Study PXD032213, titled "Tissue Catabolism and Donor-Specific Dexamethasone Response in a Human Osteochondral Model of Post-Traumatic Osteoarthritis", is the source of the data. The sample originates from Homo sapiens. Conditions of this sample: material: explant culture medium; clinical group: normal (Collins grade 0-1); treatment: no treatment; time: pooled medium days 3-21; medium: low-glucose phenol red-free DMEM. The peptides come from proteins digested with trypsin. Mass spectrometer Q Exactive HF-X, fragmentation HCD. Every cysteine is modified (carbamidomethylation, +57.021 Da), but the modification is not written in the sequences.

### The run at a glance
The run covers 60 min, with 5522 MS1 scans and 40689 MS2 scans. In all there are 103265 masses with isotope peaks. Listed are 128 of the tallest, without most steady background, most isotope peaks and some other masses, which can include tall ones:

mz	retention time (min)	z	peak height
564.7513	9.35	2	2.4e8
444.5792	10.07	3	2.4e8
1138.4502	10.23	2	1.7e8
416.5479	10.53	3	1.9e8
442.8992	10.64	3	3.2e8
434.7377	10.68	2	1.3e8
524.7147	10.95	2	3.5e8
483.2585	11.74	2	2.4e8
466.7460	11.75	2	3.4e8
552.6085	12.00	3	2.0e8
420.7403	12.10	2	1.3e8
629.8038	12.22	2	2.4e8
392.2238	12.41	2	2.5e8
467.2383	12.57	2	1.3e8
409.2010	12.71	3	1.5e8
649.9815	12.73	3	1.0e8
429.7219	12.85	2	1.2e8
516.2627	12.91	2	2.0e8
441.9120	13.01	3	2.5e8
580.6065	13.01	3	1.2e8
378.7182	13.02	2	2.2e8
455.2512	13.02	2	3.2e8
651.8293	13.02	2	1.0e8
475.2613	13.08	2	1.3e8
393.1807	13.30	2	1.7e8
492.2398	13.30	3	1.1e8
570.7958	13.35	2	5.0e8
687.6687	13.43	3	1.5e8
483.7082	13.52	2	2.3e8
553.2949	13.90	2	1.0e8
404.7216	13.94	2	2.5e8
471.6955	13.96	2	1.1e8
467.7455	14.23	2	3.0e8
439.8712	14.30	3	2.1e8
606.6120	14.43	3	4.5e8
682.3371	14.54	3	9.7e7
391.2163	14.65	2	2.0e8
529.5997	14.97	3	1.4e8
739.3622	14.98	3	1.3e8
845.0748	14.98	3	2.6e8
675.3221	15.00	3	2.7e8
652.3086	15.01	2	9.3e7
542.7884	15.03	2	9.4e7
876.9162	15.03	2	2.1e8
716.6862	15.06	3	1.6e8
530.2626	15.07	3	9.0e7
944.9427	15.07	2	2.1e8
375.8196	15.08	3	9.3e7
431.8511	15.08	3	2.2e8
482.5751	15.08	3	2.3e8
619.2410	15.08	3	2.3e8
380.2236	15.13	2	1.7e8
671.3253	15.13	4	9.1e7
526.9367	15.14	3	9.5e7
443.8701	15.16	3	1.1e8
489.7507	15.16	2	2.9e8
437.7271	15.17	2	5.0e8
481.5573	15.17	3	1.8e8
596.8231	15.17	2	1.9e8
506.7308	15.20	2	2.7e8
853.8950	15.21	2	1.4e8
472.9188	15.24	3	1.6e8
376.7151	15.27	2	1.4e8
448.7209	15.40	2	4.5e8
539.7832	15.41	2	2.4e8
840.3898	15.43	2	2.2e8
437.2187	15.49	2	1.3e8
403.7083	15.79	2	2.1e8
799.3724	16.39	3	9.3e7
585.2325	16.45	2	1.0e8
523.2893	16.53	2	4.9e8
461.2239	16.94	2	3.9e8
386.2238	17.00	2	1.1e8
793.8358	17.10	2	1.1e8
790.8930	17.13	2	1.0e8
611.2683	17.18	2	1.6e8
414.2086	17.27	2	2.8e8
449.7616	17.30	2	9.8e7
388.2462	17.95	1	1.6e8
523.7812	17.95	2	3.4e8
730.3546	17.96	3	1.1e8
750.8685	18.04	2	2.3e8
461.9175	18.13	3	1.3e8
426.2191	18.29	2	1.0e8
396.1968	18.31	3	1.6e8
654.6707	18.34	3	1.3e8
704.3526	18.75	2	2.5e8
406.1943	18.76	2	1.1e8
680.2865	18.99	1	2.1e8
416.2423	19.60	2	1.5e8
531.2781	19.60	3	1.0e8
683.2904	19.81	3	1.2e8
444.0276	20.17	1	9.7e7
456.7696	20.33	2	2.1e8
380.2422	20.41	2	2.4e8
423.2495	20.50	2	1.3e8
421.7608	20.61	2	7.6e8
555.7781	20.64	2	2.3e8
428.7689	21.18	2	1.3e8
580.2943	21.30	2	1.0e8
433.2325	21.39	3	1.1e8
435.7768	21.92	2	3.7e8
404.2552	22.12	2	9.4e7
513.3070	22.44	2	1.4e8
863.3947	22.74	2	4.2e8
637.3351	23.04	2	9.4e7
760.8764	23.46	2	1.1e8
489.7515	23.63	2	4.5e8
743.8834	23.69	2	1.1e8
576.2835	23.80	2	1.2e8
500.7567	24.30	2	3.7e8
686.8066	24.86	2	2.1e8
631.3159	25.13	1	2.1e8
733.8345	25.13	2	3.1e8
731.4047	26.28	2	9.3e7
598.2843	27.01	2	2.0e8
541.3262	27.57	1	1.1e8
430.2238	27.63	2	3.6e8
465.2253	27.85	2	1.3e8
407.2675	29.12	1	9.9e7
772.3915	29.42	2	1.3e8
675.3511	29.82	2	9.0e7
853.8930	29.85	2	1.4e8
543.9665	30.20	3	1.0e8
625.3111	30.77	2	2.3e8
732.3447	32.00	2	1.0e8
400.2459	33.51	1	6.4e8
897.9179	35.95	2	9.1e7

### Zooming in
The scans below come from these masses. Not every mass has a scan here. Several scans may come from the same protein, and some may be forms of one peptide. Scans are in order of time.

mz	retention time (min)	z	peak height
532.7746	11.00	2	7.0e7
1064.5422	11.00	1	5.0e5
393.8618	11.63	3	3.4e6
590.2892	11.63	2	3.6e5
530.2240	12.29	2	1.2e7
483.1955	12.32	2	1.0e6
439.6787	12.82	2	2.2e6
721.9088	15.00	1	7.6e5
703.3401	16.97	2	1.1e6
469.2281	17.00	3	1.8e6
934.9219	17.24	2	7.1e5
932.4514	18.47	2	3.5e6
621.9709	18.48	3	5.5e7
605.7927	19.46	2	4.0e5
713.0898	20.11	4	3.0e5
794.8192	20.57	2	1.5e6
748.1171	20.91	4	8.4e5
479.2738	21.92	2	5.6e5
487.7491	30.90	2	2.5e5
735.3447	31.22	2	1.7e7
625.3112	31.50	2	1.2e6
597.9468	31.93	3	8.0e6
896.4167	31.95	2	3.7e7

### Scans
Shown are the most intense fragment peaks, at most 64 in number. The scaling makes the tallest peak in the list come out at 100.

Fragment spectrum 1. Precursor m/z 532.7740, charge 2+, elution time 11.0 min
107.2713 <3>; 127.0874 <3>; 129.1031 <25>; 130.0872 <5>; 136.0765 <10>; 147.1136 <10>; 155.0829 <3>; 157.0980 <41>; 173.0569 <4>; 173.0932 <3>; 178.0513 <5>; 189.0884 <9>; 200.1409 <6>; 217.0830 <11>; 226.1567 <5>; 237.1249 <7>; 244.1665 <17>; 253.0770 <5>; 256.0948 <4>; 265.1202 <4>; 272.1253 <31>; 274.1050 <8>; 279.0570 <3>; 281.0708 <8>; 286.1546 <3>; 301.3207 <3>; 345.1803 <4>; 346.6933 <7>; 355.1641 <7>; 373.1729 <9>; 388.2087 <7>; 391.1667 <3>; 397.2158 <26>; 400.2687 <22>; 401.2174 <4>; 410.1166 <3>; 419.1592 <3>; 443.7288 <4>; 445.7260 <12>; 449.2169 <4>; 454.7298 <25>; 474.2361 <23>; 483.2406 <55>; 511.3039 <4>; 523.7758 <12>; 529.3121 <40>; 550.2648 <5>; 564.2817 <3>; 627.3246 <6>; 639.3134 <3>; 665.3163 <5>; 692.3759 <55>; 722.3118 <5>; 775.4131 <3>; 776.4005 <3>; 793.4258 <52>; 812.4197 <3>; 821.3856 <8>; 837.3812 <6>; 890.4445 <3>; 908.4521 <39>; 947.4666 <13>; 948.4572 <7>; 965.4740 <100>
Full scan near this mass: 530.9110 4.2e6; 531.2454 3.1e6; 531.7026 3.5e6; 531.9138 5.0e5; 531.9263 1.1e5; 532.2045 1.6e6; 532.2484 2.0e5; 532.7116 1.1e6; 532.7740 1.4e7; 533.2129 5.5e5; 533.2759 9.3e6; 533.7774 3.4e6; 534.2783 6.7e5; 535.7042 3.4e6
Best hit: VGDTYERPK, 99%
Source protein: Fibronectin (FN1, P02751)
Peaks accounted for: 129.1031 a2; 130.0872 y1-NH3; 136.0765 imm(Y); 147.1136 y1; 157.0980 b2; 173.0569 internal GD; 189.0884 internal DT-CO; 217.0830 internal DT; 226.1567 y2-H2O; 237.1249 internal TY-CO; 244.1665 y2; 256.0948 internal GDT-H2O; 265.1202 internal TY; 272.1253 b3; 274.1050 internal GDT; 286.1546 internal ER; 345.1803 a4; 346.6933 y5^2; 355.1641 b4-H2O; 373.1729 b4; 388.2087 y6-H2O^2; 397.2158 y6^2; 400.2687 y3; 445.7260 y7-H2O^2; 449.2169 internal YER; 454.7298 y7^2; 474.2361 y8-H2O^2; 483.2406 y8^2; 511.3039 y4-H2O; 529.3121 y4; 550.2648 internal TYER; 692.3759 y5; 775.4131 y6-H2O; 776.4005 y6-NH3; 793.4258 y6; 821.3856 b7; 890.4445 y7-H2O; 908.4521 y7; 947.4666 y8-H2O; 965.4740 y8

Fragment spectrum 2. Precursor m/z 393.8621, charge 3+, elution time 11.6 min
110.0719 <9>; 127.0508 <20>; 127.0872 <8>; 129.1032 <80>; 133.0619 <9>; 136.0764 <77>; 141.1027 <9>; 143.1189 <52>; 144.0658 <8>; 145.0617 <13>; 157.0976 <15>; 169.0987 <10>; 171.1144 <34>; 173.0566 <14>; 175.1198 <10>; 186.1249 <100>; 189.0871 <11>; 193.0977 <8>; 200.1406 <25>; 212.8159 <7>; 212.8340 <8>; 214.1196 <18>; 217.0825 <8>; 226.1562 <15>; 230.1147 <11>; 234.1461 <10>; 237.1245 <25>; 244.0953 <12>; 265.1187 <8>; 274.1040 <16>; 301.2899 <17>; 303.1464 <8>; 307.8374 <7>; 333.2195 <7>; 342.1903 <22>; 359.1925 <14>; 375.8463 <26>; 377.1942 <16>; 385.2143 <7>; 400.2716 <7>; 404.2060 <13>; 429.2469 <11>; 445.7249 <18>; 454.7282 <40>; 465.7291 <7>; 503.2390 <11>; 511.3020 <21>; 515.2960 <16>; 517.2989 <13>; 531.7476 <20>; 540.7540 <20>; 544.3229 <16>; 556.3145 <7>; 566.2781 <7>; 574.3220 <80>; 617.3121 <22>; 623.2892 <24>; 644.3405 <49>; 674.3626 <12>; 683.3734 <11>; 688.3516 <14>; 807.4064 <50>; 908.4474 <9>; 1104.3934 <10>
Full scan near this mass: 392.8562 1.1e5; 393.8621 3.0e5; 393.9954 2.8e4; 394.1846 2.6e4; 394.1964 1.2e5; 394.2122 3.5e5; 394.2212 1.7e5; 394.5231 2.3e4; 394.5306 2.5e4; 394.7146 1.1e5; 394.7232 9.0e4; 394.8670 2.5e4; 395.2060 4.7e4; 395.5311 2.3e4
Compared with scan 1, the neutral mass is about 115.03 Da heavier. The peaks in common include that scan's b2. Shifted by that mass, divided by the ion's charge: scan 1's y2 to 359.1925 (y3 here), y3 to 515.2960 (y4 here), y4 to 644.3405 (y5 here), y5 to 807.4064 (y6 here), y5^2 to 404.2060 (y6^2 here).
Best hit: VGDTYERPKD, 99%
Source protein: Fibronectin (FN1, P02751)
Peaks accounted for: 129.1032 a2; 136.0764 imm(Y); 157.0976 b2; 274.1040 internal GDT; 359.1925 y3; 404.2060 y6^2; 445.7249 y7-H2O^2; 454.7282 y7^2; 503.2390 y8-H2O^2; 511.3020 internal ERPK; 515.2960 y4; 531.7476 y9-H2O^2; 540.7540 y9^2; 644.3405 y5; 807.4064 y6; 908.4474 y7

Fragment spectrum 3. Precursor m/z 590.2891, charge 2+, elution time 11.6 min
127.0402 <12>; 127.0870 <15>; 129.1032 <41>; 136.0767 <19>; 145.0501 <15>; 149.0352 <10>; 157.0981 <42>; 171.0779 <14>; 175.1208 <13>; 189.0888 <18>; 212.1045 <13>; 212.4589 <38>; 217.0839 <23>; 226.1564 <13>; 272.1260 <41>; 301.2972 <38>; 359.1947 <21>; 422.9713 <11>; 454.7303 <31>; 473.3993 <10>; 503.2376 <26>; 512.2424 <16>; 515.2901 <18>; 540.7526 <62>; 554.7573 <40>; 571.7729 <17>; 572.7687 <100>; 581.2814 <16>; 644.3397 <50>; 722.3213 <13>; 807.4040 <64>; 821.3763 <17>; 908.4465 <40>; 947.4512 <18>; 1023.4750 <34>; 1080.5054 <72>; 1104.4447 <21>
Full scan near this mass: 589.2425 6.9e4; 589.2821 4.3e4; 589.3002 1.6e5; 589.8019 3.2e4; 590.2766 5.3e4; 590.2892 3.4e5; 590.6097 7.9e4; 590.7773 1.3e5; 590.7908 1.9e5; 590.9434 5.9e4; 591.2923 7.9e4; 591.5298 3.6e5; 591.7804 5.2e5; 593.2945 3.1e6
Same neutral mass as scan 2, in a different charge state and at about the same time. Recurring here: scan 2's b2, y3, y4, y5, y6, y7, y7^2 and y9^2.
Best hit: VGDTYERPKD, 99%
Source protein: Fibronectin (FN1, P02751)
Peaks accounted for: 129.1032 a2; 136.0767 imm(Y); 157.0981 b2; 189.0888 internal DT-CO; 217.0839 internal DT; 226.1564 internal PK; 272.1260 b3; 359.1947 y3; 454.7303 y7^2; 503.2376 y8-H2O^2; 512.2424 y8^2; 515.2901 y4; 540.7526 y9^2; 581.2814 parent-H2O^2; 644.3397 y5; 807.4040 y6; 821.3763 b7; 908.4465 y7; 1023.4750 y8; 1080.5054 y9

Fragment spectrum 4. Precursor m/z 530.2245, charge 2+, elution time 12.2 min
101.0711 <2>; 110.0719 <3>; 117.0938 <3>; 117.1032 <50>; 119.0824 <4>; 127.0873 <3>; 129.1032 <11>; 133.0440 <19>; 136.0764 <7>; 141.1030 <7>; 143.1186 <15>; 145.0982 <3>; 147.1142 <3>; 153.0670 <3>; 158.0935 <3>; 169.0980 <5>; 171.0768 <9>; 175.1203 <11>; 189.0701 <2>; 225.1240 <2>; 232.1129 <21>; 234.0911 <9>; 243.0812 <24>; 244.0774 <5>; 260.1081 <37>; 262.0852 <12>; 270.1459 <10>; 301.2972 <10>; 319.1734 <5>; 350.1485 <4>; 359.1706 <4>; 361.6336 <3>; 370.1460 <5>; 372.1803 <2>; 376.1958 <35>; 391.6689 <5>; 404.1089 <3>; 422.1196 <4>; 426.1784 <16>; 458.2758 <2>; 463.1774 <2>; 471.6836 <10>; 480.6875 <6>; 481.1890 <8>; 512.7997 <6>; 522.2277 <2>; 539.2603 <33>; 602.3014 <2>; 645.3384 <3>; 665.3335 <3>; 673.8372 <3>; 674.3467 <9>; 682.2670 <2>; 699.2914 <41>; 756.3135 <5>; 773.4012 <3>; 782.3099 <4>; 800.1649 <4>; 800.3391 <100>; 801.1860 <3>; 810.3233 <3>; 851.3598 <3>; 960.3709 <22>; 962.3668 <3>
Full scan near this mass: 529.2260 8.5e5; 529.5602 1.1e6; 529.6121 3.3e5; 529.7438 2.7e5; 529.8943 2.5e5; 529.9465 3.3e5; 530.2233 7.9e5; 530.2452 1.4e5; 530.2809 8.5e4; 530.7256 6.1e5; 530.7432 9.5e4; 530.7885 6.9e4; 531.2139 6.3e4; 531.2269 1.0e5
Best hit: VCTCYGGSR, 99%
Source protein: Fibronectin (FN1, P02751)
Peaks accounted for: 133.0440 imm(C(cam)); 136.0764 imm(Y); 158.0935 y1-NH3; 175.1203 y1; 232.1129 a2; 234.0911 internal CT-CO; 244.0774 internal CT-H2O; 260.1081 b2; 262.0852 internal CT; 319.1734 y3; 350.1485 y6^2; 359.1706 y4-NH3; 376.1958 y4; 391.6689 y7-H2O^2; 404.1089 internal CTC-H2O; 422.1196 internal CTC; 471.6836 y8-H2O^2; 480.6875 y8^2; 522.2277 y5-NH3; 539.2603 y5; 682.2670 y6-NH3; 699.2914 y6; 800.3391 y7; 960.3709 y8

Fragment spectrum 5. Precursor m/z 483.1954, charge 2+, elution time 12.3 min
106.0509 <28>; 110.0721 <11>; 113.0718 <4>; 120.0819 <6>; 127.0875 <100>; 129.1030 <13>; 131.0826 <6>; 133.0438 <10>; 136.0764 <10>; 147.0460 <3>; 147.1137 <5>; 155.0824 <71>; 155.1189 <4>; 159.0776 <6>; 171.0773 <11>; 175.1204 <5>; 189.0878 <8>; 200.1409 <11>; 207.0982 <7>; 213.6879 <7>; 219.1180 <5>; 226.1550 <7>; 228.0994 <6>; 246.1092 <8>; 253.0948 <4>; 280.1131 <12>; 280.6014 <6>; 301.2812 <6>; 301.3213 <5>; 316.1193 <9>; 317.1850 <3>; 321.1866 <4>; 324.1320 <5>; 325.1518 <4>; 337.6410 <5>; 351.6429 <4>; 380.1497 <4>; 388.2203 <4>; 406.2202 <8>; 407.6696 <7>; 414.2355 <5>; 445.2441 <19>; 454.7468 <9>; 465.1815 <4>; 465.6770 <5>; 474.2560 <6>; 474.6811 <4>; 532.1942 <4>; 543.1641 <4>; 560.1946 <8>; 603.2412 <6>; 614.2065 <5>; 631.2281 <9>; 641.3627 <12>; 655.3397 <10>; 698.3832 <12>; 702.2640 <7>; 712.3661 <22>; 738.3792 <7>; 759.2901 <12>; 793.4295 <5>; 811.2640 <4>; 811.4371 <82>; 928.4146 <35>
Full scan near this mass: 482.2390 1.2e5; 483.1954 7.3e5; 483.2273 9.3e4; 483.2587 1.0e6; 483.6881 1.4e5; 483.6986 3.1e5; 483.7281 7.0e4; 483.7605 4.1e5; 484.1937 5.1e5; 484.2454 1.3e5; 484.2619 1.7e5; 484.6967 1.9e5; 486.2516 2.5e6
Best hit: CFDHAAGTS, 98%
Source protein: Fibronectin (FN1, P02751)
Peaks accounted for: 106.0509 y1; 110.0721 imm(H); 120.0819 imm(F); 133.0438 a1; 189.0878 y2-H2O; 207.0982 y2; 246.1092 y3-H2O; 280.1131 a2; 280.6014 b4^2; 316.1193 b5^2; 324.1320 internal DHA; 351.6429 b6^2; 380.1497 b7^2; 474.6811 parent-NH3^2; 560.1946 b4; 603.2412 a5; 631.2281 b5; 702.2640 b6; 759.2901 b7

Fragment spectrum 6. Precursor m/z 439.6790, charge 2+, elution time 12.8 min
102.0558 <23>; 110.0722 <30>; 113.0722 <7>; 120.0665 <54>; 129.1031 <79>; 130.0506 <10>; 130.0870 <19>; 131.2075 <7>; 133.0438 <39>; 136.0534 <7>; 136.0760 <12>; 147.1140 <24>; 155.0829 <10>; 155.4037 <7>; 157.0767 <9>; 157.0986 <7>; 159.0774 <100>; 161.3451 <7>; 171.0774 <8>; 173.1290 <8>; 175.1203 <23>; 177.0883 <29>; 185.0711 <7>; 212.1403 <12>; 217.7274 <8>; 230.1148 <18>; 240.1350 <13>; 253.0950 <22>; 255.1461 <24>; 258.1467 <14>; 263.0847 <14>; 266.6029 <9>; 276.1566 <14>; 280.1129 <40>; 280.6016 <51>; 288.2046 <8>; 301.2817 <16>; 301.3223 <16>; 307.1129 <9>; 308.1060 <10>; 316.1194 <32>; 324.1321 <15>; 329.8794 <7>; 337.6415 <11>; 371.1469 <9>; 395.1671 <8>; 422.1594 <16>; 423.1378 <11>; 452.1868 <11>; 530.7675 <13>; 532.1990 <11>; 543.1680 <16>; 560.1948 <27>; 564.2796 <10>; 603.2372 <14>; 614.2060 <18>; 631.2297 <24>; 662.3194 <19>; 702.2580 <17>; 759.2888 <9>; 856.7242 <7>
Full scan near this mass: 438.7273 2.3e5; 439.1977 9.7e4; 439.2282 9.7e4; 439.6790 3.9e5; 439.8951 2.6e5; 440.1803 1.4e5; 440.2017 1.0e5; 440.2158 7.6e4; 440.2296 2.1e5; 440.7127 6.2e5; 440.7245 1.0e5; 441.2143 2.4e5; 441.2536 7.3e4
Against scan 5, this peptide measures about 87.03 Da lighter. Recurring here: scan 5's b4, b4^2, b5, b5^2, b6 and b7. Shifted by that mass: scan 5's y2 to 120.0665 (y1 here).
Best hit: CFDHAAGT, 98%
Source protein: Fibronectin (FN1, P02751)
Peaks accounted for: 102.0558 y1-H2O; 110.0722 imm(H); 120.0665 y1; 133.0438 a1; 159.0774 y2-H2O; 177.0883 y2; 230.1148 y3-H2O; 253.0950 internal DH; 280.1129 a2; 280.6016 b4^2; 307.1129 b5-H2O^2; 308.1060 b2; 316.1194 b5^2; 324.1321 internal DHA; 371.1469 b7-H2O^2; 395.1671 internal DHAA; 423.1378 b3; 532.1990 a4; 560.1948 b4; 603.2372 a5; 631.2297 b5; 702.2580 b6; 759.2888 b7

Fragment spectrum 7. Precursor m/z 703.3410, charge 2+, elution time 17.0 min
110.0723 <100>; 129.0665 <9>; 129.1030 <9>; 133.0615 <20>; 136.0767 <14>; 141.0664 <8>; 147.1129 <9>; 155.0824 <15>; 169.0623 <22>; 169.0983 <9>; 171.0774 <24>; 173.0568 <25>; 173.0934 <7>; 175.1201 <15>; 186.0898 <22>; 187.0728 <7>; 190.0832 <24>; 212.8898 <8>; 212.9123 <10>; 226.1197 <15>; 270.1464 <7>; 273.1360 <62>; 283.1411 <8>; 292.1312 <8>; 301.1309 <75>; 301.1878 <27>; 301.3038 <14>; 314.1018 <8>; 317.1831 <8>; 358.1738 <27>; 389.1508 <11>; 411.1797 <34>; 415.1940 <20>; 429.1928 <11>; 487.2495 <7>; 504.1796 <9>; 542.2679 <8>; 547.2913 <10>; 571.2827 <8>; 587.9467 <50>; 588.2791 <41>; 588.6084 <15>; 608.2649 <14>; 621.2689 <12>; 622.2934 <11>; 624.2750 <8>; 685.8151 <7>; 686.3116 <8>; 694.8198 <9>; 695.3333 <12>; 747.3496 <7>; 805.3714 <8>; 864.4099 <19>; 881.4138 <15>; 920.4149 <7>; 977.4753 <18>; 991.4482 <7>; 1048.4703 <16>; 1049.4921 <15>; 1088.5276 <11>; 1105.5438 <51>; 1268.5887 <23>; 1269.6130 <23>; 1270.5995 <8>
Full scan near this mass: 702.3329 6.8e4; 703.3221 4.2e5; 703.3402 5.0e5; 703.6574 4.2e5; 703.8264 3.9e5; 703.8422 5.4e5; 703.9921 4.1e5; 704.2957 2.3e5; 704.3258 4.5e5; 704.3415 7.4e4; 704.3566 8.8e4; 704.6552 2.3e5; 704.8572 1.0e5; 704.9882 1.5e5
Best hit: HYQINQQW[Trp->Kynurenin]ER, 85%
Source protein: Fibronectin (FN1, P02751)
Peaks accounted for: 110.0723 imm(H); 136.0767 imm(Y); 175.1201 y1; 273.1360 a2; 292.1312 internal YQ; 301.1309 b2; 411.1797 b3-H2O; 429.1928 b3; 542.2679 b4; 622.2934 y4; 694.8198 parent-NH3^2; 864.4099 y6; 977.4753 y7; 1088.5276 y8-NH3; 1105.5438 y8; 1268.5887 y9

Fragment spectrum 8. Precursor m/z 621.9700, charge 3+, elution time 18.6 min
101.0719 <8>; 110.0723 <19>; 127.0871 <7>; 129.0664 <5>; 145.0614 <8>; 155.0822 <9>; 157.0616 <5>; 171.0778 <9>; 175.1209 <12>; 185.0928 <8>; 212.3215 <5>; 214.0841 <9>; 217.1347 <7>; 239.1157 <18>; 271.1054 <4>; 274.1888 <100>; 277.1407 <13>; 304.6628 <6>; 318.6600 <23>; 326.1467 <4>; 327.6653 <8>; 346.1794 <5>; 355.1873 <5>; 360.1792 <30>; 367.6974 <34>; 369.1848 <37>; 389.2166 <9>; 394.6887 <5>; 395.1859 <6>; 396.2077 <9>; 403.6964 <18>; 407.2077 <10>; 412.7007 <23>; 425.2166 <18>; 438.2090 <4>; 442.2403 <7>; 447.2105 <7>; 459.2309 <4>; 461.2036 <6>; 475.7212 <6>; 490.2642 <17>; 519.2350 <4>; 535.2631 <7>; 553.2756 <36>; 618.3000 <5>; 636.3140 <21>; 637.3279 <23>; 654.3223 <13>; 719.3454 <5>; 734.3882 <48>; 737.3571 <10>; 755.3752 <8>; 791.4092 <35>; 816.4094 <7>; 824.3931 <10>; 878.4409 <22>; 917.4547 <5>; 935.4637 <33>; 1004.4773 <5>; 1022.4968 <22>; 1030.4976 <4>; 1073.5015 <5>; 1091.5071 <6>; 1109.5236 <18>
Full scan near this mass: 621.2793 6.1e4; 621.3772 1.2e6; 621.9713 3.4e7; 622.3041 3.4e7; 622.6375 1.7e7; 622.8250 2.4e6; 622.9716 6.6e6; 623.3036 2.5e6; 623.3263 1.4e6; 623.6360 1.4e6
Best hit: HTSVQTTSSGSGPFTDVR, 99%
Source protein: Fibronectin (FN1, P02751)
Peaks accounted for: 101.0719 imm(Q); 110.0723 imm(H); 127.0871 internal GP-CO; 145.0614 internal SG; 155.0822 internal GP; 175.1209 y1; 239.1157 b2; 274.1888 y2; 277.1407 b5^2; 318.6600 b6-H2O^2; 326.1467 b3; 327.6653 b6^2; 346.1794 internal PFT; 367.6974 y6^2; 369.1848 b7-H2O^2; 389.2166 y3; 396.2077 y7^2; 407.2077 b4-H2O; 412.7007 b8-H2O^2; 425.2166 b4; 459.2309 y9-H2O^2; 461.2036 internal PFTD; 490.2642 y4; 535.2631 b5-H2O; 553.2756 b5; 636.3140 b6-H2O; 637.3279 y5; 654.3223 b6; 734.3882 y6; 737.3571 b7-H2O; 755.3752 b7; 791.4092 y7; 824.3931 b8-H2O; 878.4409 y8; 917.4547 y9-H2O; 935.4637 y9; 1004.4773 y10-H2O; 1022.4968 y10; 1073.5015 b11; 1109.5236 y11

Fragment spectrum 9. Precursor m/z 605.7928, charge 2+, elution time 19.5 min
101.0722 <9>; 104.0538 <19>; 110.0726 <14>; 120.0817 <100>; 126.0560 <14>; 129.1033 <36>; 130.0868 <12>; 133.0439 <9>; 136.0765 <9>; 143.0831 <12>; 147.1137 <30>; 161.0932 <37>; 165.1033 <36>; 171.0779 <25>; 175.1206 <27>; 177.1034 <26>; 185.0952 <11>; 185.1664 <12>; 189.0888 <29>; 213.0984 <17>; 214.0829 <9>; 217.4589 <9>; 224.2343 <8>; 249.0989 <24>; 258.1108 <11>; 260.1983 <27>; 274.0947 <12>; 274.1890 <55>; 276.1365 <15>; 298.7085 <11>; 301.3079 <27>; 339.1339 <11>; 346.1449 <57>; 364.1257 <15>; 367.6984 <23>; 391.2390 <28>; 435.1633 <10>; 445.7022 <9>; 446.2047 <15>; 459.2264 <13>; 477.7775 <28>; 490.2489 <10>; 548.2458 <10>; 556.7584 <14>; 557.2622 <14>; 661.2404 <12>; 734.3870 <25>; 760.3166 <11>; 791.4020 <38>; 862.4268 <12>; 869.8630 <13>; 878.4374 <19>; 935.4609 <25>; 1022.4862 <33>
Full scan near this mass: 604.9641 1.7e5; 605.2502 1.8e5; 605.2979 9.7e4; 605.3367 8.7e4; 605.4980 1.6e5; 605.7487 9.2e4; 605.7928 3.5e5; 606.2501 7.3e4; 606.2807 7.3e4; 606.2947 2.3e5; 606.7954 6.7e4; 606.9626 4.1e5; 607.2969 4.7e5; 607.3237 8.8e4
Compared with scan 8, this peptide measures about 653.32 Da lighter. The peaks in common include scan 8's y1, y2, y6, y6^2, y7, y8, y9 and y10.
Best hit: TSSGSGPFTDVR, 99%
Source protein: Fibronectin (FN1, P02751)
Peaks accounted for: 120.0817 imm(F); 161.0932 a2; 171.0779 b2-H2O; 175.1206 y1; 189.0888 b2; 258.1108 b3-H2O; 274.1890 y2; 367.6984 y6^2; 459.2264 y9-H2O^2; 734.3870 y6; 791.4020 y7; 878.4374 y8; 935.4609 y9; 1022.4862 y10

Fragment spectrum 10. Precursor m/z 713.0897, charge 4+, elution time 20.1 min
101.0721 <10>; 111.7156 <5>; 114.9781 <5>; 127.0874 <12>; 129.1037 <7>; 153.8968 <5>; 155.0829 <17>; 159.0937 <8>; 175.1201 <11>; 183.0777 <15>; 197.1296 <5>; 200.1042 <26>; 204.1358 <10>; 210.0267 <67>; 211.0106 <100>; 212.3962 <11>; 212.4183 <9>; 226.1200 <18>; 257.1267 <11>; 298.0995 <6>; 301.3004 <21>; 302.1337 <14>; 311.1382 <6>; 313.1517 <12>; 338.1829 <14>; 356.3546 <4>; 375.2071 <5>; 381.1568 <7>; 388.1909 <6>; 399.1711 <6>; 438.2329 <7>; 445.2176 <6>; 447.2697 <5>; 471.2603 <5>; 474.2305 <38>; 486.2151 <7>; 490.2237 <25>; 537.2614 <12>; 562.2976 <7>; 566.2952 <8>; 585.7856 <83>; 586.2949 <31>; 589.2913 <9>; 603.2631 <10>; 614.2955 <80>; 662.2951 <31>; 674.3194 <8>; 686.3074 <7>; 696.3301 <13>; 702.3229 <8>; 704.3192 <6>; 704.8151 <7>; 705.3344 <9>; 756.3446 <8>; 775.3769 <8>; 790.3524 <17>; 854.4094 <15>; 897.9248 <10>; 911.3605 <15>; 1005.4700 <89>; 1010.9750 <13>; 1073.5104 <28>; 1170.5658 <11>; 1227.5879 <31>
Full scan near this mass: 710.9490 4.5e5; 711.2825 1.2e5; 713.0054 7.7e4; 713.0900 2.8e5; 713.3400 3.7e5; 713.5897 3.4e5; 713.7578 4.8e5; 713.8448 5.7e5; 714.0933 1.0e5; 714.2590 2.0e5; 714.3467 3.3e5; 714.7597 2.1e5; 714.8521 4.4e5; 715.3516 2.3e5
Best hit: QAQQM[Oxidation]VQPQSPVAVSQSKPGCYDN[Deamidated]GK, 80%
Source protein: Fibronectin (FN1, P02751), if the peptide is right
Peaks accounted for: 101.0721 a1; 129.1037 y1-H2O; 183.0777 b2-NH3; 200.1042 b2; 204.1358 y2; 302.1337 y3-NH3; 311.1382 b3-NH3; 603.2631 b5; 662.2951 y12-H2O^2; 702.3229 b6; 756.3446 y14^2; 854.4094 y16^2; 897.9248 y17^2; 911.3605 y8

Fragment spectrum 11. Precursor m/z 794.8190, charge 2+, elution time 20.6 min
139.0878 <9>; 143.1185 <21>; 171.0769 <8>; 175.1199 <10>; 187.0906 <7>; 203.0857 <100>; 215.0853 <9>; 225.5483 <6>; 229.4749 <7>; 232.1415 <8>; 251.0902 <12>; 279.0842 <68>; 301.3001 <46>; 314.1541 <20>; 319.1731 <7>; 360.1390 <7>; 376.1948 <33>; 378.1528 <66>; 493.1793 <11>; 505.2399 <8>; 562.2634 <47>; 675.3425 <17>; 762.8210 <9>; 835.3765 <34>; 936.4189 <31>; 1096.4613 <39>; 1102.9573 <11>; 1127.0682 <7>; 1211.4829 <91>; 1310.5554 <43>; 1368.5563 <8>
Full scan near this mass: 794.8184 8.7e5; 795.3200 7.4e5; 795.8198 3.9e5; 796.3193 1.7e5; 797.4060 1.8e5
Best hit: M[Oxidation]MVDCTCLGEGSGR, 65%; MM[Oxidation]VDCTCLGEGSGR, 35%
Source protein: Fibronectin (FN1, P02751)
Peaks accounted for, assuming the first: 175.1199 y1; 215.0853 b2-CH4SO; 232.1415 y2; 251.0902 a2; 279.0842 b2; 314.1541 b3-CH4SO; 319.1731 y3; 360.1390 b3-H2O; 376.1948 y4; 378.1528 b3; 493.1793 b4; 505.2399 y5; 562.2634 y6; 675.3425 y7; 762.8210 parent-CH4SO^2; 835.3765 y8; 936.4189 y9; 1096.4613 y10; 1211.4829 y11; 1310.5554 y12

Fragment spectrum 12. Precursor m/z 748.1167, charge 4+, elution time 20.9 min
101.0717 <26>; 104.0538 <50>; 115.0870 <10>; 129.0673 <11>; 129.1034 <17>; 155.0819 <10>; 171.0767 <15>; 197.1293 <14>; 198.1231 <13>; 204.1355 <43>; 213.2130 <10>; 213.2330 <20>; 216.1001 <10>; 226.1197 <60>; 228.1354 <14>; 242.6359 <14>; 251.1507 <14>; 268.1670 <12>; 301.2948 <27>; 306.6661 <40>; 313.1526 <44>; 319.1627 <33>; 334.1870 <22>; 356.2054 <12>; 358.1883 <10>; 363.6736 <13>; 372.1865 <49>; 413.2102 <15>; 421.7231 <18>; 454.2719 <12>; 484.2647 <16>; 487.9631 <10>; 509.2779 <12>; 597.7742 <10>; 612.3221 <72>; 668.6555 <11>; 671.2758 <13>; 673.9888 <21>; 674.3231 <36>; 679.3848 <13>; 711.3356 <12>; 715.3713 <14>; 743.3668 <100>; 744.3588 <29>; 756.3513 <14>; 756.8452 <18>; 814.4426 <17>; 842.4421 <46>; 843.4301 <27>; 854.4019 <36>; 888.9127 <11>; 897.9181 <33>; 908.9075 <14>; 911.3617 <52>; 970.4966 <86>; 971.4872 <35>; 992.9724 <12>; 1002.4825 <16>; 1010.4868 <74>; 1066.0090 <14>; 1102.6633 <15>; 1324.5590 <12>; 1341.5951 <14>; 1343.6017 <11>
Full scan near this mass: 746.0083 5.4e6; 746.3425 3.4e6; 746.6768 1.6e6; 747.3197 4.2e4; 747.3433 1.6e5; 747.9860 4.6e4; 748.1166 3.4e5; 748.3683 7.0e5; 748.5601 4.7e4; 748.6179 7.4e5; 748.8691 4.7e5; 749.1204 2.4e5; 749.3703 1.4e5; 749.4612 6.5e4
Best hit: RQAQQMVQPQSPVAVSQSKPGCYDN[Deamidated]GK, 99%
Source protein: Fibronectin (FN1, P02751)
Peaks accounted for: 101.0717 imm(Q); 104.0538 imm(M); 129.1034 y1-H2O; 155.0819 internal PG; 197.1293 internal PV; 198.1231 internal QP-CO; 204.1355 y2; 216.1001 internal QS; 226.1197 internal QP; 228.1354 internal VQ; 242.6359 b4^2; 268.1670 internal PVA; 306.6661 b5^2; 313.1526 internal PQS; 319.1627 y3; 356.2054 b3; 363.6736 b6-NH3^2; 372.1865 b6^2; 413.2102 b7-NH3^2; 421.7231 b7^2; 454.2719 internal PVAVS; 484.2647 b4; 509.2779 internal PQSPV; 612.3221 b5; 673.9888 y19^3; 674.3231 y19^3 isotope; 715.3713 a6; 743.3668 b6; 756.3513 y14^2; 814.4426 a7; 842.4421 b7; 854.4019 y16^2; 888.9127 y17-H2O^2; 897.9181 y17^2; 911.3617 y8; 970.4966 b8; 1010.4868 y19^2; 1066.0090 y20-NH3^2; 1324.5590 y12-NH3; 1341.5951 y12

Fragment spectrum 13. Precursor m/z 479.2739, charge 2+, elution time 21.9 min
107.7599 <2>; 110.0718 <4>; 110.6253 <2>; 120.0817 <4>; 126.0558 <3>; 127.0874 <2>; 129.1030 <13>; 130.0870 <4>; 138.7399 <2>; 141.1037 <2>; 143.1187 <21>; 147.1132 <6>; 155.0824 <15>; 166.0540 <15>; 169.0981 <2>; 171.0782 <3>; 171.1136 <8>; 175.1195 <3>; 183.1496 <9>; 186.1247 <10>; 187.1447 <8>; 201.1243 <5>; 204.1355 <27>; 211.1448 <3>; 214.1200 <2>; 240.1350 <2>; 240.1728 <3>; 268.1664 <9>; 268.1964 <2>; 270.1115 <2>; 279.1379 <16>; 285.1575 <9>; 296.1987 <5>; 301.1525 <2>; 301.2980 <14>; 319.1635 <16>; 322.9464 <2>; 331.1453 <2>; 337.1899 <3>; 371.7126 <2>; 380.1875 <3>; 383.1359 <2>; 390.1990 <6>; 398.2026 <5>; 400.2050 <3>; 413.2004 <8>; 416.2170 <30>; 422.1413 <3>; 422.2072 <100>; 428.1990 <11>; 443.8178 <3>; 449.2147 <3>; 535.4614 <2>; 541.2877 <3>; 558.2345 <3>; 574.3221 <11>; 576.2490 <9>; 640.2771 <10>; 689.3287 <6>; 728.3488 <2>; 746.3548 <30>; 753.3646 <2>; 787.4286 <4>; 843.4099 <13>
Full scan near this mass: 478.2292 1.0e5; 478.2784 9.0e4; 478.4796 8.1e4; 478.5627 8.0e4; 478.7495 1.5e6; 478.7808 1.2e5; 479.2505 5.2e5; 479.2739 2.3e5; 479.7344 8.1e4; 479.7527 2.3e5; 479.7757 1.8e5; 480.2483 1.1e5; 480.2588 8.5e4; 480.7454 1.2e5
Best hit: GINVALAN[Deamidated]GK, 99%
Source protein: Protein FAM3C (FAM3C, Q92520)
Peaks accounted for: 129.1030 y1-H2O; 130.0870 y1-NH3; 143.1187 a2; 147.1132 y1; 171.1136 b2; 186.1247 y2-H2O; 204.1355 y2; 285.1575 b3; 301.1525 y3-H2O; 319.1635 y3; 390.1990 y4; 574.3221 y6; 787.4286 y8

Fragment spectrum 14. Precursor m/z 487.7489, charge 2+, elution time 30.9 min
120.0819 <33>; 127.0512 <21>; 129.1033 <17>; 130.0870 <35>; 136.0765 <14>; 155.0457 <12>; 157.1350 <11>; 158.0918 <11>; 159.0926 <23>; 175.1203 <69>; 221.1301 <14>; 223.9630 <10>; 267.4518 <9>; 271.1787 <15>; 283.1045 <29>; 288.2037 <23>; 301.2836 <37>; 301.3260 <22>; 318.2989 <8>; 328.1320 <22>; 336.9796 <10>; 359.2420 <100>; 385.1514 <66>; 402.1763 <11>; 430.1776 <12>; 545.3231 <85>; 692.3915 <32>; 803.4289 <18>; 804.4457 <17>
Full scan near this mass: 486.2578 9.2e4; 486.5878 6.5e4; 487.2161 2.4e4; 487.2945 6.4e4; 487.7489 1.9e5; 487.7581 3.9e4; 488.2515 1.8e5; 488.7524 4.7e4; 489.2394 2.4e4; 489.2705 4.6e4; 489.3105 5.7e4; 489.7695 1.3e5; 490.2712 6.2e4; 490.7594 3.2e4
Best hit: GNE[Dehydrated]FWAIR, 90%
Source protein: Stromelysin-2 (MMP10, P09238)
Peaks accounted for: 120.0819 imm(F); 155.0457 b2-NH3; 158.0918 y1-NH3; 159.0926 imm(W); 175.1203 y1; 271.1787 y2-NH3; 283.1045 b3; 288.2037 y2; 359.2420 y3; 402.1763 a4; 430.1776 b4; 545.3231 y4; 692.3915 y5; 803.4289 y6

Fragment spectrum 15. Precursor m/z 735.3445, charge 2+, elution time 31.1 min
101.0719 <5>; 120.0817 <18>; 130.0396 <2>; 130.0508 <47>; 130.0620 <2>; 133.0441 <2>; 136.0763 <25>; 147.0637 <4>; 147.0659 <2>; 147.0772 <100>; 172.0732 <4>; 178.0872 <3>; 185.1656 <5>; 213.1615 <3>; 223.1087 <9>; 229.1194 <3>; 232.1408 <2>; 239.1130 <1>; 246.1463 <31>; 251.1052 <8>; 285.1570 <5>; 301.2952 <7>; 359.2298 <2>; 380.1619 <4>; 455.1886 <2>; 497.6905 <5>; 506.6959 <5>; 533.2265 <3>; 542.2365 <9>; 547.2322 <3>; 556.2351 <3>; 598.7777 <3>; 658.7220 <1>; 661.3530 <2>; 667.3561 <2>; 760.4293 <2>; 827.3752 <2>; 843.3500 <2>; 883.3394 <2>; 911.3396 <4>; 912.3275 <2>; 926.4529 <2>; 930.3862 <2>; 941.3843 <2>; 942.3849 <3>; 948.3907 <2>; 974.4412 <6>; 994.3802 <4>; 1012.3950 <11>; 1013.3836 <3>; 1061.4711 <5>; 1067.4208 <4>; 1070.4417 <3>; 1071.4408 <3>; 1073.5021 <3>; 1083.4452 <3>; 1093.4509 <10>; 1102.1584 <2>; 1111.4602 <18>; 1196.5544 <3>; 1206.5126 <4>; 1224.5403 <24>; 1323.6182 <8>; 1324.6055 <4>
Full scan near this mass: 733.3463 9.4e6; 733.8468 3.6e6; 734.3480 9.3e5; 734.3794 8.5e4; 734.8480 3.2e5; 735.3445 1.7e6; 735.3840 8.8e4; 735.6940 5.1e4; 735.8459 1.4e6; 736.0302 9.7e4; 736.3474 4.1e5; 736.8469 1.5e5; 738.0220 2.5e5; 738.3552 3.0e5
Best hit: YSFCTDHTVLVQ, 99%
Source protein: Fibronectin (FN1, P02751)
Peaks accounted for: 101.0719 imm(Q); 120.0817 imm(F); 130.0508 y1-NH3; 133.0441 imm(C(cam)); 136.0763 imm(Y); 147.0772 y1; 185.1656 internal VL-CO; 213.1615 internal VL; 223.1087 a2; 229.1194 y2-NH3; 239.1130 internal HT; 246.1463 y2; 251.1052 b2; 359.2298 y3; 380.1619 b3-H2O; 455.1886 internal TDHT; 497.6905 b8-H2O^2; 506.6959 b8^2; 547.2322 b9-H2O^2; 556.2351 b9^2; 883.3394 a7; 911.3396 b7; 994.3802 b8-H2O; 1012.3950 b8; 1093.4509 b9-H2O; 1111.4602 b9; 1196.5544 a10; 1206.5126 b10-H2O; 1224.5403 b10; 1323.6182 b11

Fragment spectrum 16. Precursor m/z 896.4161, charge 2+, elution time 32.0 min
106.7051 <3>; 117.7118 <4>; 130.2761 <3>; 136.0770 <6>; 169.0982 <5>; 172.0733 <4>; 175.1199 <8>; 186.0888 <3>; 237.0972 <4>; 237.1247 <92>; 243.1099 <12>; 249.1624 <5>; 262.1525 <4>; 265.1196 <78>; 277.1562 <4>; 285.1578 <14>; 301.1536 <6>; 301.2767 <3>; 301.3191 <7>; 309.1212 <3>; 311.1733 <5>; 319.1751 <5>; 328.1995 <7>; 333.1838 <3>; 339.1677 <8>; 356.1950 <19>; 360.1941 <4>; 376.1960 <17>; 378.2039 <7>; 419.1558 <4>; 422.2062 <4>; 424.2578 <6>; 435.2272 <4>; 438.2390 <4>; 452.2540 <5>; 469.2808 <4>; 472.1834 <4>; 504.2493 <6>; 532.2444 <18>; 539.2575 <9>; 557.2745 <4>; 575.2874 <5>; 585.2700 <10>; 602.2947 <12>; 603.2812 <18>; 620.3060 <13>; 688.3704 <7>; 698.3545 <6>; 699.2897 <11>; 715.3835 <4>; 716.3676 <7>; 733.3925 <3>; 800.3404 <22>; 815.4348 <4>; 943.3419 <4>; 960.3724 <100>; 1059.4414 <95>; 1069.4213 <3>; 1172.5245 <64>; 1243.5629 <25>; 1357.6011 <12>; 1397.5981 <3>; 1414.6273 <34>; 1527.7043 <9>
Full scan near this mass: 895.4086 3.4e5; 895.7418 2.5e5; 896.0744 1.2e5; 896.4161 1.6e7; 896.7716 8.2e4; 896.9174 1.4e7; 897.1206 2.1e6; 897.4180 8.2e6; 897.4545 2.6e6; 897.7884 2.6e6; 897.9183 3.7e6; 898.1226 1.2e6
Compared with scan 4, this peptide measures about 732.38 Da heavier. Shared peaks include that scan's y1, y3, y4, y5, y6, y7 and y8.
Best hit: TYLGNALVCTCYGGSR, 99%
Source protein: Fibronectin (FN1, P02751)
Peaks accounted for: 136.0770 imm(Y); 172.0733 internal GN; 175.1199 y1; 186.0888 internal NA; 237.1247 a2; 243.1099 internal GNA; 249.1624 internal YL-CO; 262.1525 y2; 265.1196 b2; 277.1562 internal YL; 285.1578 internal LGN; 319.1751 y3; 356.1950 internal LGNA; 360.1941 b3-H2O; 376.1960 y4; 378.2039 b3; 435.2272 b4; 532.2444 b5-NH3; 539.2575 y5; 602.2947 b6-H2O; 603.2812 b6-NH3; 620.3060 b6; 699.2897 y6; 715.3835 b7-H2O; 716.3676 b7-NH3; 733.3925 b7; 800.3404 y7; 815.4348 b8-NH3; 943.3419 y8-NH3; 960.3724 y8; 1059.4414 y9; 1172.5245 y10; 1243.5629 y11; 1357.6011 y12; 1397.5981 y13-NH3; 1414.6273 y13; 1527.7043 y14

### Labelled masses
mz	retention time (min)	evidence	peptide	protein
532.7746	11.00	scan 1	VGDTYERPK	FN1
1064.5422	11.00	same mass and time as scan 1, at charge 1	VGDTYERPK	FN1
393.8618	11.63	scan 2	VGDTYERPKD	FN1
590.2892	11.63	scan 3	VGDTYERPKD	FN1
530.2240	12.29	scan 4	VCTCYGGSR	FN1
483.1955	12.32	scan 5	CFDHAAGTS	FN1
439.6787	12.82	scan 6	CFDHAAGT	FN1
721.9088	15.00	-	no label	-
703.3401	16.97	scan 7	HYQINQQW[Trp->Kynurenin]ER	FN1
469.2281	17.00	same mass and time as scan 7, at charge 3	HYQINQQW[Trp->Kynurenin]ER	FN1
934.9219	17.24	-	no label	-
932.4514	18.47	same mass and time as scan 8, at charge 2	HTSVQTTSSGSGPFTDVR	FN1
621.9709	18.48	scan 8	HTSVQTTSSGSGPFTDVR	FN1
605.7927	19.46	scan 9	TSSGSGPFTDVR	FN1
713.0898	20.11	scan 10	QAQQM[Oxidation]VQPQSPVAVSQSKPGCYDN[Deamidated]GK (uncertain)	FN1, if the peptide is right
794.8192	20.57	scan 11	M[Oxidation]MVDCTCLGEGSGR (site uncertain)	FN1
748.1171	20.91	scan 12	RQAQQMVQPQSPVAVSQSKPGCYDN[Deamidated]GK	FN1
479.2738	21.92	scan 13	GINVALAN[Deamidated]GK	FAM3C
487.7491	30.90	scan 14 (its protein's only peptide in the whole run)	GNE[Dehydrated]FWAIR	MMP10 (rests on one peptide)
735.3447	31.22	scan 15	YSFCTDHTVLVQ	FN1
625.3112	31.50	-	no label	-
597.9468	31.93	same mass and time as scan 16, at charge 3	TYLGNALVCTCYGGSR	FN1
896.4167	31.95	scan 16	TYLGNALVCTCYGGSR	FN1

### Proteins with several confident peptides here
- Scans 1, 2, 3, 4, 5, 6, 7, 8, 9, 11, 12, 15 and 16: 12 peptides of Fibronectin (FN1, P02751). These scans cover residues 31-83, 108-117, 186-194, 209-222, 273-290 and 398-409 of its 2477 residues. Scan 10 may belong here too.